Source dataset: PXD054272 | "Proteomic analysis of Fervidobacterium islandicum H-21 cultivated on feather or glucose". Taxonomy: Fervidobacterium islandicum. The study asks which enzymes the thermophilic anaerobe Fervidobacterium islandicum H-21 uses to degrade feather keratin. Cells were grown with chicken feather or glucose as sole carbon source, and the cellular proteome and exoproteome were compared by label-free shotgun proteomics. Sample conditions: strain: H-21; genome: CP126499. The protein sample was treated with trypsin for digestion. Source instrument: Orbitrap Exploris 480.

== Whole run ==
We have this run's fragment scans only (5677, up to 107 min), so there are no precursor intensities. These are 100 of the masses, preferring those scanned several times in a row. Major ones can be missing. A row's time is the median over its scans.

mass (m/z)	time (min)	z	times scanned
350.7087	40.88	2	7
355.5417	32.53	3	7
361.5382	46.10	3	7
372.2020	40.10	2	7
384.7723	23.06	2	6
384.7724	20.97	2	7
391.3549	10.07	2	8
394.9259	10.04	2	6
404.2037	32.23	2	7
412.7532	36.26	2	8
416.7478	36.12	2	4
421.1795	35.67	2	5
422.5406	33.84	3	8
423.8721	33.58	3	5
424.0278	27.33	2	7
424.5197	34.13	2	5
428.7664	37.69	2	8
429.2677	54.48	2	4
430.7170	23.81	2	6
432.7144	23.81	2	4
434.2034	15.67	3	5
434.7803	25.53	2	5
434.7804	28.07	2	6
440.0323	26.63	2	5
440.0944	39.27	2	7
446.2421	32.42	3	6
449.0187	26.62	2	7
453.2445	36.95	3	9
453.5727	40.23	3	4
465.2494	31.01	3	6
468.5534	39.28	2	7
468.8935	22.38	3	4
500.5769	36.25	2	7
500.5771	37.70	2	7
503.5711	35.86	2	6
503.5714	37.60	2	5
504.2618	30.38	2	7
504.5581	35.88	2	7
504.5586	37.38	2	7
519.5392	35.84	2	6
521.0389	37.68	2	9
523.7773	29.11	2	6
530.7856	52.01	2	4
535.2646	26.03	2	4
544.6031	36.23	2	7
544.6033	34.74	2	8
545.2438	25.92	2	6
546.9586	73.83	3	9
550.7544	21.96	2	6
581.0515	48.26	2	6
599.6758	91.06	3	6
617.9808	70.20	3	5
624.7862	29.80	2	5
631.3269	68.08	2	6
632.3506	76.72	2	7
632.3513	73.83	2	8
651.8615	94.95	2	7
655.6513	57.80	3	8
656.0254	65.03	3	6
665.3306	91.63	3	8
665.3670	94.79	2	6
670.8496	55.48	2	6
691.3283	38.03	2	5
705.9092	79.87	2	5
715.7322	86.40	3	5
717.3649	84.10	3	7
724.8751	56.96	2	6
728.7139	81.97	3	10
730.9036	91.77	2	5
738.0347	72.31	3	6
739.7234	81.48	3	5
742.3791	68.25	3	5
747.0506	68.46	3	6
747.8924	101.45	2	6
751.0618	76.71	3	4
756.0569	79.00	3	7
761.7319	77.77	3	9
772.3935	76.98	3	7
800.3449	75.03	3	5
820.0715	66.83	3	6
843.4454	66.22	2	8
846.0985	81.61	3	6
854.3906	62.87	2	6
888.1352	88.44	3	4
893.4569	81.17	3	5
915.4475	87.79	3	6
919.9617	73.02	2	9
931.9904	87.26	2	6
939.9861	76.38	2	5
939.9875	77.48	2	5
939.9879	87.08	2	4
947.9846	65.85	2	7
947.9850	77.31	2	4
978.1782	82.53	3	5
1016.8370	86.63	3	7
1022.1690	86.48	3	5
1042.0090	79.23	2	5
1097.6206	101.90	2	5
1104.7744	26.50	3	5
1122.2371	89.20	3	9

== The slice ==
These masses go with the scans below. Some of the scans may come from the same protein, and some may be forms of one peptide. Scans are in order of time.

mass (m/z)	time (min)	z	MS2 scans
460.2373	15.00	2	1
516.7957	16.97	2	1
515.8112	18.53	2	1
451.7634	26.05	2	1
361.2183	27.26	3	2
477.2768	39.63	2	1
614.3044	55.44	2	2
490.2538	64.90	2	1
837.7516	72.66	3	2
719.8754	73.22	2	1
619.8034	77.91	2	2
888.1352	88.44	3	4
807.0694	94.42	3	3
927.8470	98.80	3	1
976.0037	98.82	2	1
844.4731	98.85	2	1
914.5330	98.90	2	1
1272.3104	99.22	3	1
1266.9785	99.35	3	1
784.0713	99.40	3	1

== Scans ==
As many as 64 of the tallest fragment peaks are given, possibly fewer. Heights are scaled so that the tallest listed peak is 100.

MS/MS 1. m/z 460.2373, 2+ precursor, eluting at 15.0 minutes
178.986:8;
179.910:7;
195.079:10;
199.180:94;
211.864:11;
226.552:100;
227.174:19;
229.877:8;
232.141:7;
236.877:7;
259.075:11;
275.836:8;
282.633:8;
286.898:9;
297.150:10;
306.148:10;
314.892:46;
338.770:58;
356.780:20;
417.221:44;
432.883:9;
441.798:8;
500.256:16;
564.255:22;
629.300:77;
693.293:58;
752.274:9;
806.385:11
First choice: IIEM[Oxidation]GGAGR, very high
What each peak is: a2 199.18 | b2 227.17 | y2 232.14 | y6++ 282.63 | y5 417.22 | y6-CH4SO 500.26 | y6 564.26 | y7-CH4SO 629.30 | y7 693.29 | y8 806.39

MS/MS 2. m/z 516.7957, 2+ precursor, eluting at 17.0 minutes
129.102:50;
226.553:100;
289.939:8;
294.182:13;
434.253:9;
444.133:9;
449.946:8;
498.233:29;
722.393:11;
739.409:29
First choice: RPEDIKKF, high
What each peak is: y2 294.18 | b7++ 434.25 | b4 498.23 | b6-NH3 722.39 | b6 739.41

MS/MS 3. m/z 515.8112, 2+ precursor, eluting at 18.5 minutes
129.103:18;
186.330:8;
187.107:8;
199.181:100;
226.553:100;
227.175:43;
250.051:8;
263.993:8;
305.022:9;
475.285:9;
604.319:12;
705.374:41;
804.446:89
First choice: LIVTEEAKK, very high
What each peak is: y1-H2O 129.10 | a2 199.18 | b2 227.18 | y4 475.29 | y5 604.32 | y6 705.37 | y7 804.45

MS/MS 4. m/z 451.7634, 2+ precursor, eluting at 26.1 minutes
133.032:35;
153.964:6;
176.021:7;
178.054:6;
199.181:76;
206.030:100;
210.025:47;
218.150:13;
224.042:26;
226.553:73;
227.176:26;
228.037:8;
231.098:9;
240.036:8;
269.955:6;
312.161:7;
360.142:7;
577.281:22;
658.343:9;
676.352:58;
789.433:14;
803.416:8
Against scan 3, this peptide measures about 128.10 Da lighter. Recurring here: scan 3's b2. Moved by the same mass: that scan's y6 to 577.28 (y5 here), y7 to 676.35 (y6 here).
First choice: LIVTEEAK, very high
What each peak is: a2 199.18 | y2 218.15 | b2 227.18 | int(TEE) 360.14 | y5 577.28 | y6-H2O 658.34 | y6 676.35 | y7 789.43

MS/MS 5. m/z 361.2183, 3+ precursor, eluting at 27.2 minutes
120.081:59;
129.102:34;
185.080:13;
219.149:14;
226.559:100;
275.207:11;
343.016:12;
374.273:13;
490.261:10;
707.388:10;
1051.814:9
First choice: KFVDAFVKK, high
What each peak is: immonium F 120.08 | y1-H2O 129.10 | y2 275.21 | y3 374.27 | b4 490.26

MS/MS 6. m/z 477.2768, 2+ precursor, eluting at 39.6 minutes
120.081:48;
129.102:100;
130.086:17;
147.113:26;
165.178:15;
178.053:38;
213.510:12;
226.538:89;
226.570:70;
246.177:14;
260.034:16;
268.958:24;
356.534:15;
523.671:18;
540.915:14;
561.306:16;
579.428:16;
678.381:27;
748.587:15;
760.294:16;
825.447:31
First choice: KFVDAFVK, very high
What each peak is: immonium F 120.08 | y1-H2O 129.10 | y1-NH3 130.09 | y1 147.11 | y2 246.18 | b5 561.31 | y6 678.38 | y7 825.45

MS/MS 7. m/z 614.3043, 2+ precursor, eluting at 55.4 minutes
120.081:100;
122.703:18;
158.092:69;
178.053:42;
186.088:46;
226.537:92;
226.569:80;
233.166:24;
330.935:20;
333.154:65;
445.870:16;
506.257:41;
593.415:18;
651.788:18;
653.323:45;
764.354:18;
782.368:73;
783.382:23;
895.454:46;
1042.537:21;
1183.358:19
First choice: NAFIEFTGNSK, very high
What each peak is: immonium F 120.08 | a2 158.09 | b2 186.09 | b3 333.15 | y5 506.26 | y6 653.32 | y7-H2O 764.35 | y7 782.37 | y8 895.45 | y9 1042.54

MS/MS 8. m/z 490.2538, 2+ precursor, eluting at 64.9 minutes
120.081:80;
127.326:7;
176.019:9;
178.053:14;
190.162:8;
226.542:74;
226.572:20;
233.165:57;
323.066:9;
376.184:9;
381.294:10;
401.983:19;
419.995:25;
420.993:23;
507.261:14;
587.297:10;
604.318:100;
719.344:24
First choice: FIDPFQGR, moderate
What each peak is: immonium F 120.08 | a2 233.17 | b3 376.18 | y4 507.26 | y5-NH3 587.30 | y5 604.32 | y6 719.34

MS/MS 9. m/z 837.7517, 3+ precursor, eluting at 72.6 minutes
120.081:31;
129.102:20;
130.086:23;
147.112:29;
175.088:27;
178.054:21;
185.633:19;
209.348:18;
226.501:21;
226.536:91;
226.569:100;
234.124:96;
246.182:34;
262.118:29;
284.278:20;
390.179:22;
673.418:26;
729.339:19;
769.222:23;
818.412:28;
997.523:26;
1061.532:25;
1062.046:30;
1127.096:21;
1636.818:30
First choice: NFQGATGSITFDENGDAIKDAIVK, high
What each peak is: immonium F 120.08 | y1-H2O 129.10 | y1-NH3 130.09 | y1 147.11 | a2 234.12 | y2 246.18 | b2 262.12 | b3 390.18 | y6 673.42 | y15++ 818.41 | y19++ 997.52 | y21++ 1061.53

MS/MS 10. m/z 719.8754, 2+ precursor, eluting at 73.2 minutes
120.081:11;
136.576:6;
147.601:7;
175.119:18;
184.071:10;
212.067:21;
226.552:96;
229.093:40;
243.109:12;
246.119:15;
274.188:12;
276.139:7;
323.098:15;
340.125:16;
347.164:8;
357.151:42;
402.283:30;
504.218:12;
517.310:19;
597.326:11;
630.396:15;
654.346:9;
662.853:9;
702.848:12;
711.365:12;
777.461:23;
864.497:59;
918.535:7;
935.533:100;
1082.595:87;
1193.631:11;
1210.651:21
First choice: none found

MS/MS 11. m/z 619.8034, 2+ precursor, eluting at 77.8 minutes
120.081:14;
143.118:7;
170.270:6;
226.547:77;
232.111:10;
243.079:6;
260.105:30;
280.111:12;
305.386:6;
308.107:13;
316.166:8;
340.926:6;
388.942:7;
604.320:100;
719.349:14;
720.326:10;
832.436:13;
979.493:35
First choice: VC[Carbamidomethyl]FIDPFQGR, high
What each peak is: immonium F 120.08 | a2 232.11 | b2 260.11 | int(C[Carbamidomethyl]F-CO) 280.11 | int(C[Carbamidomethyl]F) 308.11 | y5 604.32 | y6 719.35 | y7 832.44 | y8 979.49

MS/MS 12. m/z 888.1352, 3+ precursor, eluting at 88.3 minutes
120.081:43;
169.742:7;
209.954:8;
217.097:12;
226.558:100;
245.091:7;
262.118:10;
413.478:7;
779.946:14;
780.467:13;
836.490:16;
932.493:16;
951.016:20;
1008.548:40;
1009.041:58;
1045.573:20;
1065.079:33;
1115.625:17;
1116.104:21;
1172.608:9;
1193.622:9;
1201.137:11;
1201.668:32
First choice: FGVDIVEVKTPETEASLVAESIAQK at M+2, low; FGVDIVEVKTPETEASLVAESIAQ[Deamidated]K at M+1, very low
The 1 Da shift has two readings: isotope or deamidation.
What each peak is for the first candidate: immonium F 120.08 | y18++ 951.02 | y10 1045.57 | y20++ 1065.08 | b23++ 1193.62

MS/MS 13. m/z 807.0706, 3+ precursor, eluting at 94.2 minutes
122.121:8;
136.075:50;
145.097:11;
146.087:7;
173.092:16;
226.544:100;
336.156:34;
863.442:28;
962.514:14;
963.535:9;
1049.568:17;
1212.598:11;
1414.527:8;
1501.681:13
First choice: TAYIIQDISSDYSVGLAHYFR, high
What each peak is: immonium Y 136.08 | a2 145.10 | b2 173.09 | b3 336.16 | y7 863.44 | y8 962.51 | y9 1049.57 | y10 1212.60 | y13 1501.68

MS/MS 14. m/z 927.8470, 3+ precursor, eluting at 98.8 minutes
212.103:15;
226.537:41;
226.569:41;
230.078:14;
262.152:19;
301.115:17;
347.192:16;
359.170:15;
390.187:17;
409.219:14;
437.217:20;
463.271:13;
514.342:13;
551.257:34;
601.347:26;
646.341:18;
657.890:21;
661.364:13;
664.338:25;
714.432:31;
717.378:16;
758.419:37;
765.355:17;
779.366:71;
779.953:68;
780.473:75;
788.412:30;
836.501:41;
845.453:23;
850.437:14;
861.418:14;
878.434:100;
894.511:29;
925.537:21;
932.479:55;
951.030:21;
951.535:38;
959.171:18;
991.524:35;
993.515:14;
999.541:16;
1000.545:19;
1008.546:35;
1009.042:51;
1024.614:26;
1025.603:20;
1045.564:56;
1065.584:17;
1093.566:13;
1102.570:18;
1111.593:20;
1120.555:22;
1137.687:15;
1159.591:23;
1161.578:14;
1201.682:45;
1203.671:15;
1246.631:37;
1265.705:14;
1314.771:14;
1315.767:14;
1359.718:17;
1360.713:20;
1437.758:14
First choice: LIDKEGVVAVIGEVISGNSIAAGEIAEK, high
What each peak is: y3 347.19 | b9++ 463.27 | y6 646.34 | y7 717.38 | y8 788.41 | b8-H2O 836.50 | b9 925.54 | b10 1024.61 | y11 1102.57 | b11 1137.69 | y12 1159.59 | y13 1246.63 | y14 1359.72 | y14 iso1 1360.71

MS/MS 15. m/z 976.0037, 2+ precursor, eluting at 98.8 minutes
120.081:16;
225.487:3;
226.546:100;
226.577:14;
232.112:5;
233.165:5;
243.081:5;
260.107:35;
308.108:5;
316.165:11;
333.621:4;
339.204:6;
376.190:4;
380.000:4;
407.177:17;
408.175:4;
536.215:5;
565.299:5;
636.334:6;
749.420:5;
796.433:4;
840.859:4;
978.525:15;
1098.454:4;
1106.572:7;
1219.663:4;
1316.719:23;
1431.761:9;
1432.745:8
First choice: VC[Carbamidomethyl]FIDPLQGTALAEFAAK, very high
What each peak is: immonium F 120.08 | a2 232.11 | b2 260.11 | int(C[Carbamidomethyl]F) 308.11 | int(PLQ) 339.20 | int(FID) 376.19 | b3 407.18 | int(C[Carbamidomethyl]FID) 536.22 | y5 565.30 | y6 636.33 | y7 749.42 | y10 978.53 | y11 1106.57 | y12 1219.66 | y13 1316.72 | y14 1431.76

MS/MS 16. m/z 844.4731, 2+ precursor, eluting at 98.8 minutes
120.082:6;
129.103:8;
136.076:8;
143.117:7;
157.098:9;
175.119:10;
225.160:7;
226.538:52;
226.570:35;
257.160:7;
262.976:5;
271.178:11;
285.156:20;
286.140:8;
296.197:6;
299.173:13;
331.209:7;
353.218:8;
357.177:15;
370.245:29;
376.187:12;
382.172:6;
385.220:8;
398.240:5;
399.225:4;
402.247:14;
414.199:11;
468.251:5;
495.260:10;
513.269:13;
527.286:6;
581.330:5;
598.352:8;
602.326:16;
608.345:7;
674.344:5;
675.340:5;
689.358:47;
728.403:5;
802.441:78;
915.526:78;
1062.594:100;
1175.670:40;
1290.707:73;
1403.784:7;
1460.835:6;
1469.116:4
First choice: VGAGIDLFILSAEAGVR, very high
What each peak is: immonium F 120.08 | a2 129.10 | b2 157.10 | y1 175.12 | y2-NH3 257.16 | b4 285.16 | int(GID) 286.14 | int(GAGI) 299.17 | y3 331.21 | int(AGID) 357.18 | a5 370.25 | int(DLF) 376.19 | y4-NH3 385.22 | b5 398.24 | int(GIDL) 399.23 | y4 402.25 | b6-H2O 495.26 | b6 513.27 | y6 602.33 | b7-H2O 608.35 | y7 689.36 | y8 802.44 | y9 915.53 | y10 1062.59 | y11 1175.67 | y12 1290.71 | y13 1403.78

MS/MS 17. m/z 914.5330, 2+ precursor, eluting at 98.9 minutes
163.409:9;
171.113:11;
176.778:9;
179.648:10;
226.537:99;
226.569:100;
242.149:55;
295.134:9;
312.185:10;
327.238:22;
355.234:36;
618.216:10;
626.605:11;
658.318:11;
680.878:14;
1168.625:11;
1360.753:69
First choice: IGALLPLTGGVSAFGDLVK, low
What each peak is: b2 171.11 | b3 242.15 | a4 327.24 | b4 355.23 | y14++ 680.88 | y14 1360.75

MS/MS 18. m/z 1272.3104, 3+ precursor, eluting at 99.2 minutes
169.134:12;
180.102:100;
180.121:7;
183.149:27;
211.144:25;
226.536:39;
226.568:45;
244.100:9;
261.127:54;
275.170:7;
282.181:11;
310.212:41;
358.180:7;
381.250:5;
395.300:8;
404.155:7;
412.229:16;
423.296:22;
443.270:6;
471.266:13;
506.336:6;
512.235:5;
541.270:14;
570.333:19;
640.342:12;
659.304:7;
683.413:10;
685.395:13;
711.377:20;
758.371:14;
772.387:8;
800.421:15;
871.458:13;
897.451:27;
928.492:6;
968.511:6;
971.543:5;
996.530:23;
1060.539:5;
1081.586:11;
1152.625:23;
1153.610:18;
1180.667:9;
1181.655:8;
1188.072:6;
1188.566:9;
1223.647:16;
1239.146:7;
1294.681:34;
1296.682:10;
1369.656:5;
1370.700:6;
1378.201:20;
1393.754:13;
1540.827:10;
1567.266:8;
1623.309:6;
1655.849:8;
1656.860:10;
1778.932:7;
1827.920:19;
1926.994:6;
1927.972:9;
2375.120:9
First choice: IM[Oxidation]PIVIFDDPALVGGNGYVGDDFVAAGIVWAVDHGAK, high
What each peak is: b2 261.13 | y3 275.17 | int(PAL) 282.18 | int(PIV) 310.21 | b3 358.18 | int(PALV) 381.25 | y4 412.23 | int(PIVI) 423.30 | a4 443.27 | b4 471.27 | b5-CH4SO 506.34 | b5 570.33 | b6 683.41 | int(PIVIFD) 685.40 | b9 1060.54 | y11 1152.63 | y24++ 1188.07 | y24++ iso1 1188.57 | y12 1223.65 | y13 1294.68 | y28-NH3++ 1369.66 | y28++ 1378.20 | y14 1393.75 | y15 1540.83 | y32++ 1623.31 | y16 1655.85 | y16 iso1 1656.86 | y18 1827.92 | y19 1926.99 | y24 2375.12

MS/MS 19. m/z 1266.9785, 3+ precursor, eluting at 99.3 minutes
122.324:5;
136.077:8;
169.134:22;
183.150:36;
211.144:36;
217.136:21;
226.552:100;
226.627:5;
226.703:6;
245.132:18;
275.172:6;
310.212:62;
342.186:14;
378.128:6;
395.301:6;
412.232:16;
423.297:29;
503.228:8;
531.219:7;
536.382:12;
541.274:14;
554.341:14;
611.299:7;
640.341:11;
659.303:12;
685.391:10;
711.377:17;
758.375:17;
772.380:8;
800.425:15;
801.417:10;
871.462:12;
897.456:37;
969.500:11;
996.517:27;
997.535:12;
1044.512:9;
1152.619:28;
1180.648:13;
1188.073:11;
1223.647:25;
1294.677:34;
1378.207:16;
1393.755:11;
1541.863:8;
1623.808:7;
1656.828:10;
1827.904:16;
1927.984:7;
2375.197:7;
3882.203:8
Against scan 18, this peptide measures about 16.00 Da lighter. Shared peaks include that scan's y4, y11, y12, y13, y14, y18, y24++ and y28++. Moved by the same mass: that scan's b2 to 245.13, b3 to 342.19, b5 to 554.34.
First choice: IMPIVIFDDPALVGGNGYVGDDFVAAGIVWAVDHGAK, high
What each peak is: immonium Y 136.08 | a2 217.14 | b2 245.13 | y3 275.17 | int(PIV) 310.21 | b3 342.19 | int(FDD) 378.13 | y4 412.23 | int(PIVI) 423.30 | b5 554.34 | int(PIVIFD) 685.39 | y11 1152.62 | y24++ 1188.07 | y12 1223.65 | y13 1294.68 | y28++ 1378.21 | y14 1393.76 | y18 1827.90

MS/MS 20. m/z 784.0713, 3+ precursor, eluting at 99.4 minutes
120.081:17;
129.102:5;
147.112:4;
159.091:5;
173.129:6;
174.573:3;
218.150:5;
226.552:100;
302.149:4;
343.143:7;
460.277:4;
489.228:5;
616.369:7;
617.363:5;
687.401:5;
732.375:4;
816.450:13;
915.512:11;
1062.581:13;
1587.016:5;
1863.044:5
First choice: FATWPVPMNMLFVEAGVEIAK, high
What each peak is: immonium F 120.08 | y1-H2O 129.10 | y1 147.11 | immonium W 159.09 | y2 218.15 | b3-H2O 302.15 | int(PMN) 343.14 | y4 460.28 | y6 616.37 | y7 687.40 | y8 816.45 | y9 915.51 | y10 1062.58

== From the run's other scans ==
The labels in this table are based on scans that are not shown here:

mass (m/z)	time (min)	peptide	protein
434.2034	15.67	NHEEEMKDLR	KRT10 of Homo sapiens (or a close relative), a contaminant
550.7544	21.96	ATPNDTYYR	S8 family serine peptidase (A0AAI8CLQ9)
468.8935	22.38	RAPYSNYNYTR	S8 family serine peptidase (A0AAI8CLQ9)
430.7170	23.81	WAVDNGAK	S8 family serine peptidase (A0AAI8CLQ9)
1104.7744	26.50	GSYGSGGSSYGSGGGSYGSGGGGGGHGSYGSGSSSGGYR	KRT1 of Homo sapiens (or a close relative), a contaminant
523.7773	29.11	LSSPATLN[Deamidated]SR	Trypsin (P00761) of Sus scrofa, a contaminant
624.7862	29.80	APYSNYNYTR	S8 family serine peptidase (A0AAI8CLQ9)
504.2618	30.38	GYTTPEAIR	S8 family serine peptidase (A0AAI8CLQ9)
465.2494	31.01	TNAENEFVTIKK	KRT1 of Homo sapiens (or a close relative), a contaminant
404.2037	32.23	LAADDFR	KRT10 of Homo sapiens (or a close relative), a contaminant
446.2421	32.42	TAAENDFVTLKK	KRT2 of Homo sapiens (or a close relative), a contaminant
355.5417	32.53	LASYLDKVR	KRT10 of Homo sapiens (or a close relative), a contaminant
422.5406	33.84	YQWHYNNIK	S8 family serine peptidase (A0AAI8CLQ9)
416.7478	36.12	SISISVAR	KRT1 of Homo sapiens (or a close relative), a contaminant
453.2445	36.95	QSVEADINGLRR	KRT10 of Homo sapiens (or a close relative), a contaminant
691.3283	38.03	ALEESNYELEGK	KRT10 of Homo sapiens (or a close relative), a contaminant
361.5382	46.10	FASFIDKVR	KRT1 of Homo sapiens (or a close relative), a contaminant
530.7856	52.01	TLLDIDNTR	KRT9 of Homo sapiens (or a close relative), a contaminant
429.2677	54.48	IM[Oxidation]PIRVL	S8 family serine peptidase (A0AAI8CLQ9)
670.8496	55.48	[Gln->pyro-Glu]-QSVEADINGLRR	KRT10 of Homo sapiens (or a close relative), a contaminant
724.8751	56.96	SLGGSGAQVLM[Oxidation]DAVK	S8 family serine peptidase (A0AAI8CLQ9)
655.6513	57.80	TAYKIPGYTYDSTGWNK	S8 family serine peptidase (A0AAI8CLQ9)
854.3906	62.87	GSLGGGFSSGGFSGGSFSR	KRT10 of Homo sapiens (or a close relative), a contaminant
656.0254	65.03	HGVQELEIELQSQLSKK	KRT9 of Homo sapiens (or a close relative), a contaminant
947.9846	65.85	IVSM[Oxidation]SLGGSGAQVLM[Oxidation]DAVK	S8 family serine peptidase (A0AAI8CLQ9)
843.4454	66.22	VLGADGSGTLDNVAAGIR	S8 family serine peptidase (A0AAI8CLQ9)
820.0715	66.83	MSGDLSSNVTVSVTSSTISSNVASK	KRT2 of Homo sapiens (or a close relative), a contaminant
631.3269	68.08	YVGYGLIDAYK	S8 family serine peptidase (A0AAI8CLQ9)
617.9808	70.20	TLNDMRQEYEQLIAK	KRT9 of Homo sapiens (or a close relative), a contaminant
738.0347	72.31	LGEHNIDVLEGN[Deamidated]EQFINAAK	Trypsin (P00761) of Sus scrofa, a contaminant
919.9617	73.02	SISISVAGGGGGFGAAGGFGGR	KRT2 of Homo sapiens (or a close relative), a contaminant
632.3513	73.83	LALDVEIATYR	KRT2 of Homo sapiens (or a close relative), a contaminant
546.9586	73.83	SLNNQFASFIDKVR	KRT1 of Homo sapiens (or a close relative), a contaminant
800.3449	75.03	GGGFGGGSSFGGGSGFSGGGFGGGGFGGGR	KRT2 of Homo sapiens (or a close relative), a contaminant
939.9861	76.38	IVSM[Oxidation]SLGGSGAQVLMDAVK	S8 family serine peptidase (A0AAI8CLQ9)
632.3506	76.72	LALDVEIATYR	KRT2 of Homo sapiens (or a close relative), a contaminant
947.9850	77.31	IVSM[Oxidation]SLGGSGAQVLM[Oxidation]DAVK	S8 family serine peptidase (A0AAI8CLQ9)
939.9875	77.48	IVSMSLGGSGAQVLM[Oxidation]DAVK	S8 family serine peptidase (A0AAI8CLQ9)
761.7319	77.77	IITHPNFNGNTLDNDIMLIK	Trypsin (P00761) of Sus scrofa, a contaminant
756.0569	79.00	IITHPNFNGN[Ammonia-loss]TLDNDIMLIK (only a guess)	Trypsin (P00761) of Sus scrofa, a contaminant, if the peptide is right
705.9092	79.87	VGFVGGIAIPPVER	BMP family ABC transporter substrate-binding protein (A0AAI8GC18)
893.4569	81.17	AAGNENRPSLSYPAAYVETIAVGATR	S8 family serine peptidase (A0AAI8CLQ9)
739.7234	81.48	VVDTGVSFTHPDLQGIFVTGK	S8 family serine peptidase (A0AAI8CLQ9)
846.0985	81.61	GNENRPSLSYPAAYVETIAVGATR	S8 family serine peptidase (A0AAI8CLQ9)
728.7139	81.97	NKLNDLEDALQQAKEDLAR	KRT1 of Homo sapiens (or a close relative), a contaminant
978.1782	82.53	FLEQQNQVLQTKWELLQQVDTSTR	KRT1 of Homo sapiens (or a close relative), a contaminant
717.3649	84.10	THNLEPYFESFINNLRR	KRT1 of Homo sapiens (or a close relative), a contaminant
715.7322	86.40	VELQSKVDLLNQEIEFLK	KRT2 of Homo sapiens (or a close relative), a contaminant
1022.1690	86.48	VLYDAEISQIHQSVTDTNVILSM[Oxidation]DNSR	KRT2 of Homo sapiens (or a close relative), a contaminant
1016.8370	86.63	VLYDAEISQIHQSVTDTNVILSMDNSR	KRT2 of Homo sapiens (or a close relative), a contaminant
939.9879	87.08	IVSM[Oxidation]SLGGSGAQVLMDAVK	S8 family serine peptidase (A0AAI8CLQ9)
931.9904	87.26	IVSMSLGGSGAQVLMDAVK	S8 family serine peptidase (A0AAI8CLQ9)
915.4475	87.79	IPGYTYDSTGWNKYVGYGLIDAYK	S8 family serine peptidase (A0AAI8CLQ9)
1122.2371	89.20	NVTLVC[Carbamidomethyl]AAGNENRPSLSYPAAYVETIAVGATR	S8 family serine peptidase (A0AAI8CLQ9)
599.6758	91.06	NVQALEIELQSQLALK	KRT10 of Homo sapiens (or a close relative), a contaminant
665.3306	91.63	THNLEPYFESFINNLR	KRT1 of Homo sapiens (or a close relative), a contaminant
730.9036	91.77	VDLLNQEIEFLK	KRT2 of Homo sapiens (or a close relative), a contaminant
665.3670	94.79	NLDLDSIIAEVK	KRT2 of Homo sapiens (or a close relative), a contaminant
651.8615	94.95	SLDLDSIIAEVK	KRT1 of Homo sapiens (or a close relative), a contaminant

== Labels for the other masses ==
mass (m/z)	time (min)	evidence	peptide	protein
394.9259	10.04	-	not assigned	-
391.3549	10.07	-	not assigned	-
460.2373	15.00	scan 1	IIEM[Oxidation]GGAGR	DUF3798 domain-containing protein (A0AAI8CMT8)
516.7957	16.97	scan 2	RPEDIKKF	Nucleotide-binding protein (A0AAI8CLE2)
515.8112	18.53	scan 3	LIVTEEAKK	DUF3798 domain-containing protein (A0AAI8CMT8)
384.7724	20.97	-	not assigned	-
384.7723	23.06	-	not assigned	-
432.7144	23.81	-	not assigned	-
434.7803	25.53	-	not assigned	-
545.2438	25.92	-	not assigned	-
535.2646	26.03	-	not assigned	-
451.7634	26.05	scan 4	LIVTEEAK	DUF3798 domain-containing protein (A0AAI8CMT8)
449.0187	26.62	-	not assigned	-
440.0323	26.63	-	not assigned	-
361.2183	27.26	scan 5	KFVDAFVKK	ABC transporter substrate-binding protein (A0AAI8CMT4)
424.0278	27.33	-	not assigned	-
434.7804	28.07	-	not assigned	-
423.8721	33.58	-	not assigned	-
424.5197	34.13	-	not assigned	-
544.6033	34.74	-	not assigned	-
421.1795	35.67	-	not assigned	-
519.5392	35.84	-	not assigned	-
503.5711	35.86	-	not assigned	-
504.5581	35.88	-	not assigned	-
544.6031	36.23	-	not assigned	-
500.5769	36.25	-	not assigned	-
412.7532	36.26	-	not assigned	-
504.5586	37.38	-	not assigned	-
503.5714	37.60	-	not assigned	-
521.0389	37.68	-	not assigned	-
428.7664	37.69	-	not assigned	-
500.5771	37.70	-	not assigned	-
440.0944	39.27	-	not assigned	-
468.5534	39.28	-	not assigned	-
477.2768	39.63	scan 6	KFVDAFVK	ABC transporter substrate-binding protein (A0AAI8CMT4)
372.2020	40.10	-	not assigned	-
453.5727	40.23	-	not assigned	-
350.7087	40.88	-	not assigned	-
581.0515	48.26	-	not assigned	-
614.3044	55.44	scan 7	NAFIEFTGNSK	ABC transporter substrate-binding protein (A0AAI8CM95)
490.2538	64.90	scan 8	FIDPFQGR (uncertain)	ABC transporter substrate-binding protein (A0AAI8CM95), if the peptide is right
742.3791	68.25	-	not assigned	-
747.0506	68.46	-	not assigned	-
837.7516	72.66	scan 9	NFQGATGSITFDENGDAIKDAIVK	ABC transporter substrate-binding protein (A0AAI8CM95)
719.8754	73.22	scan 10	not assigned	-
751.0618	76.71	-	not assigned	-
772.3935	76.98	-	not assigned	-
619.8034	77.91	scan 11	VC[Carbamidomethyl]FIDPFQGR	ABC transporter substrate-binding protein (A0AAI8CM95)
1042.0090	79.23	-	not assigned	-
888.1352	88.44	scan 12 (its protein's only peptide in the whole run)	FGVDIVEVKTPETEASLVAESIAQK at M+2 (uncertain)	rpsC, if the peptide is right (rests on one peptide)
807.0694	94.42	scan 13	TAYIIQDISSDYSVGLAHYFR	ABC transporter substrate-binding protein (A0AAI8CM95)
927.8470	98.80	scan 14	LIDKEGVVAVIGEVISGNSIAAGEIAEK	ABC transporter substrate-binding protein (A0AAI8CMT4)
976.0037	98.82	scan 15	VC[Carbamidomethyl]FIDPLQGTALAEFAAK	a variant or close relative of ABC transporter substrate-binding protein (A0AAI8CMT4)
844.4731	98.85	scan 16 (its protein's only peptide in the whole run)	VGAGIDLFILSAEAGVR	Uncharacterized protein (A0AAI8CKV6) (rests on one peptide)
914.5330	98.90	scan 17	IGALLPLTGGVSAFGDLVK (uncertain)	ABC transporter substrate-binding protein (A0AAI8CMT4), if the peptide is right
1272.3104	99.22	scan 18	IM[Oxidation]PIVIFDDPALVGGNGYVGDDFVAAGIVWAVDHGAK	S8 family serine peptidase (A0AAI8GDG2)
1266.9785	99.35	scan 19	IMPIVIFDDPALVGGNGYVGDDFVAAGIVWAVDHGAK	S8 family serine peptidase (A0AAI8GDG2)
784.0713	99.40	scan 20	FATWPVPMNMLFVEAGVEIAK	DUF3798 domain-containing protein (A0AAI8CMT8)
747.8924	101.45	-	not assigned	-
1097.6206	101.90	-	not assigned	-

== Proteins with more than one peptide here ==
- Scans 1, 3, 4 and 20: 4 peptides of DUF3798 domain-containing protein (NA23_08375, A0AAI8CMT8). These scans cover residues 284-313 and 330-338 of its 371 residues.
- Scans 5, 6, 14 and 15: 4 peptides of ABC transporter substrate-binding protein (NA23_07540, A0AAI8CMT4) or of its close relatives. Scan 17 may belong here too.
- Scans 7, 9, 11 and 13: 4 peptides of ABC transporter substrate-binding protein (NA23_10125, A0AAI8CM95). These scans cover residues 132-141, 155-186 and 333-356 of its 371 residues. Scan 8 may belong here too.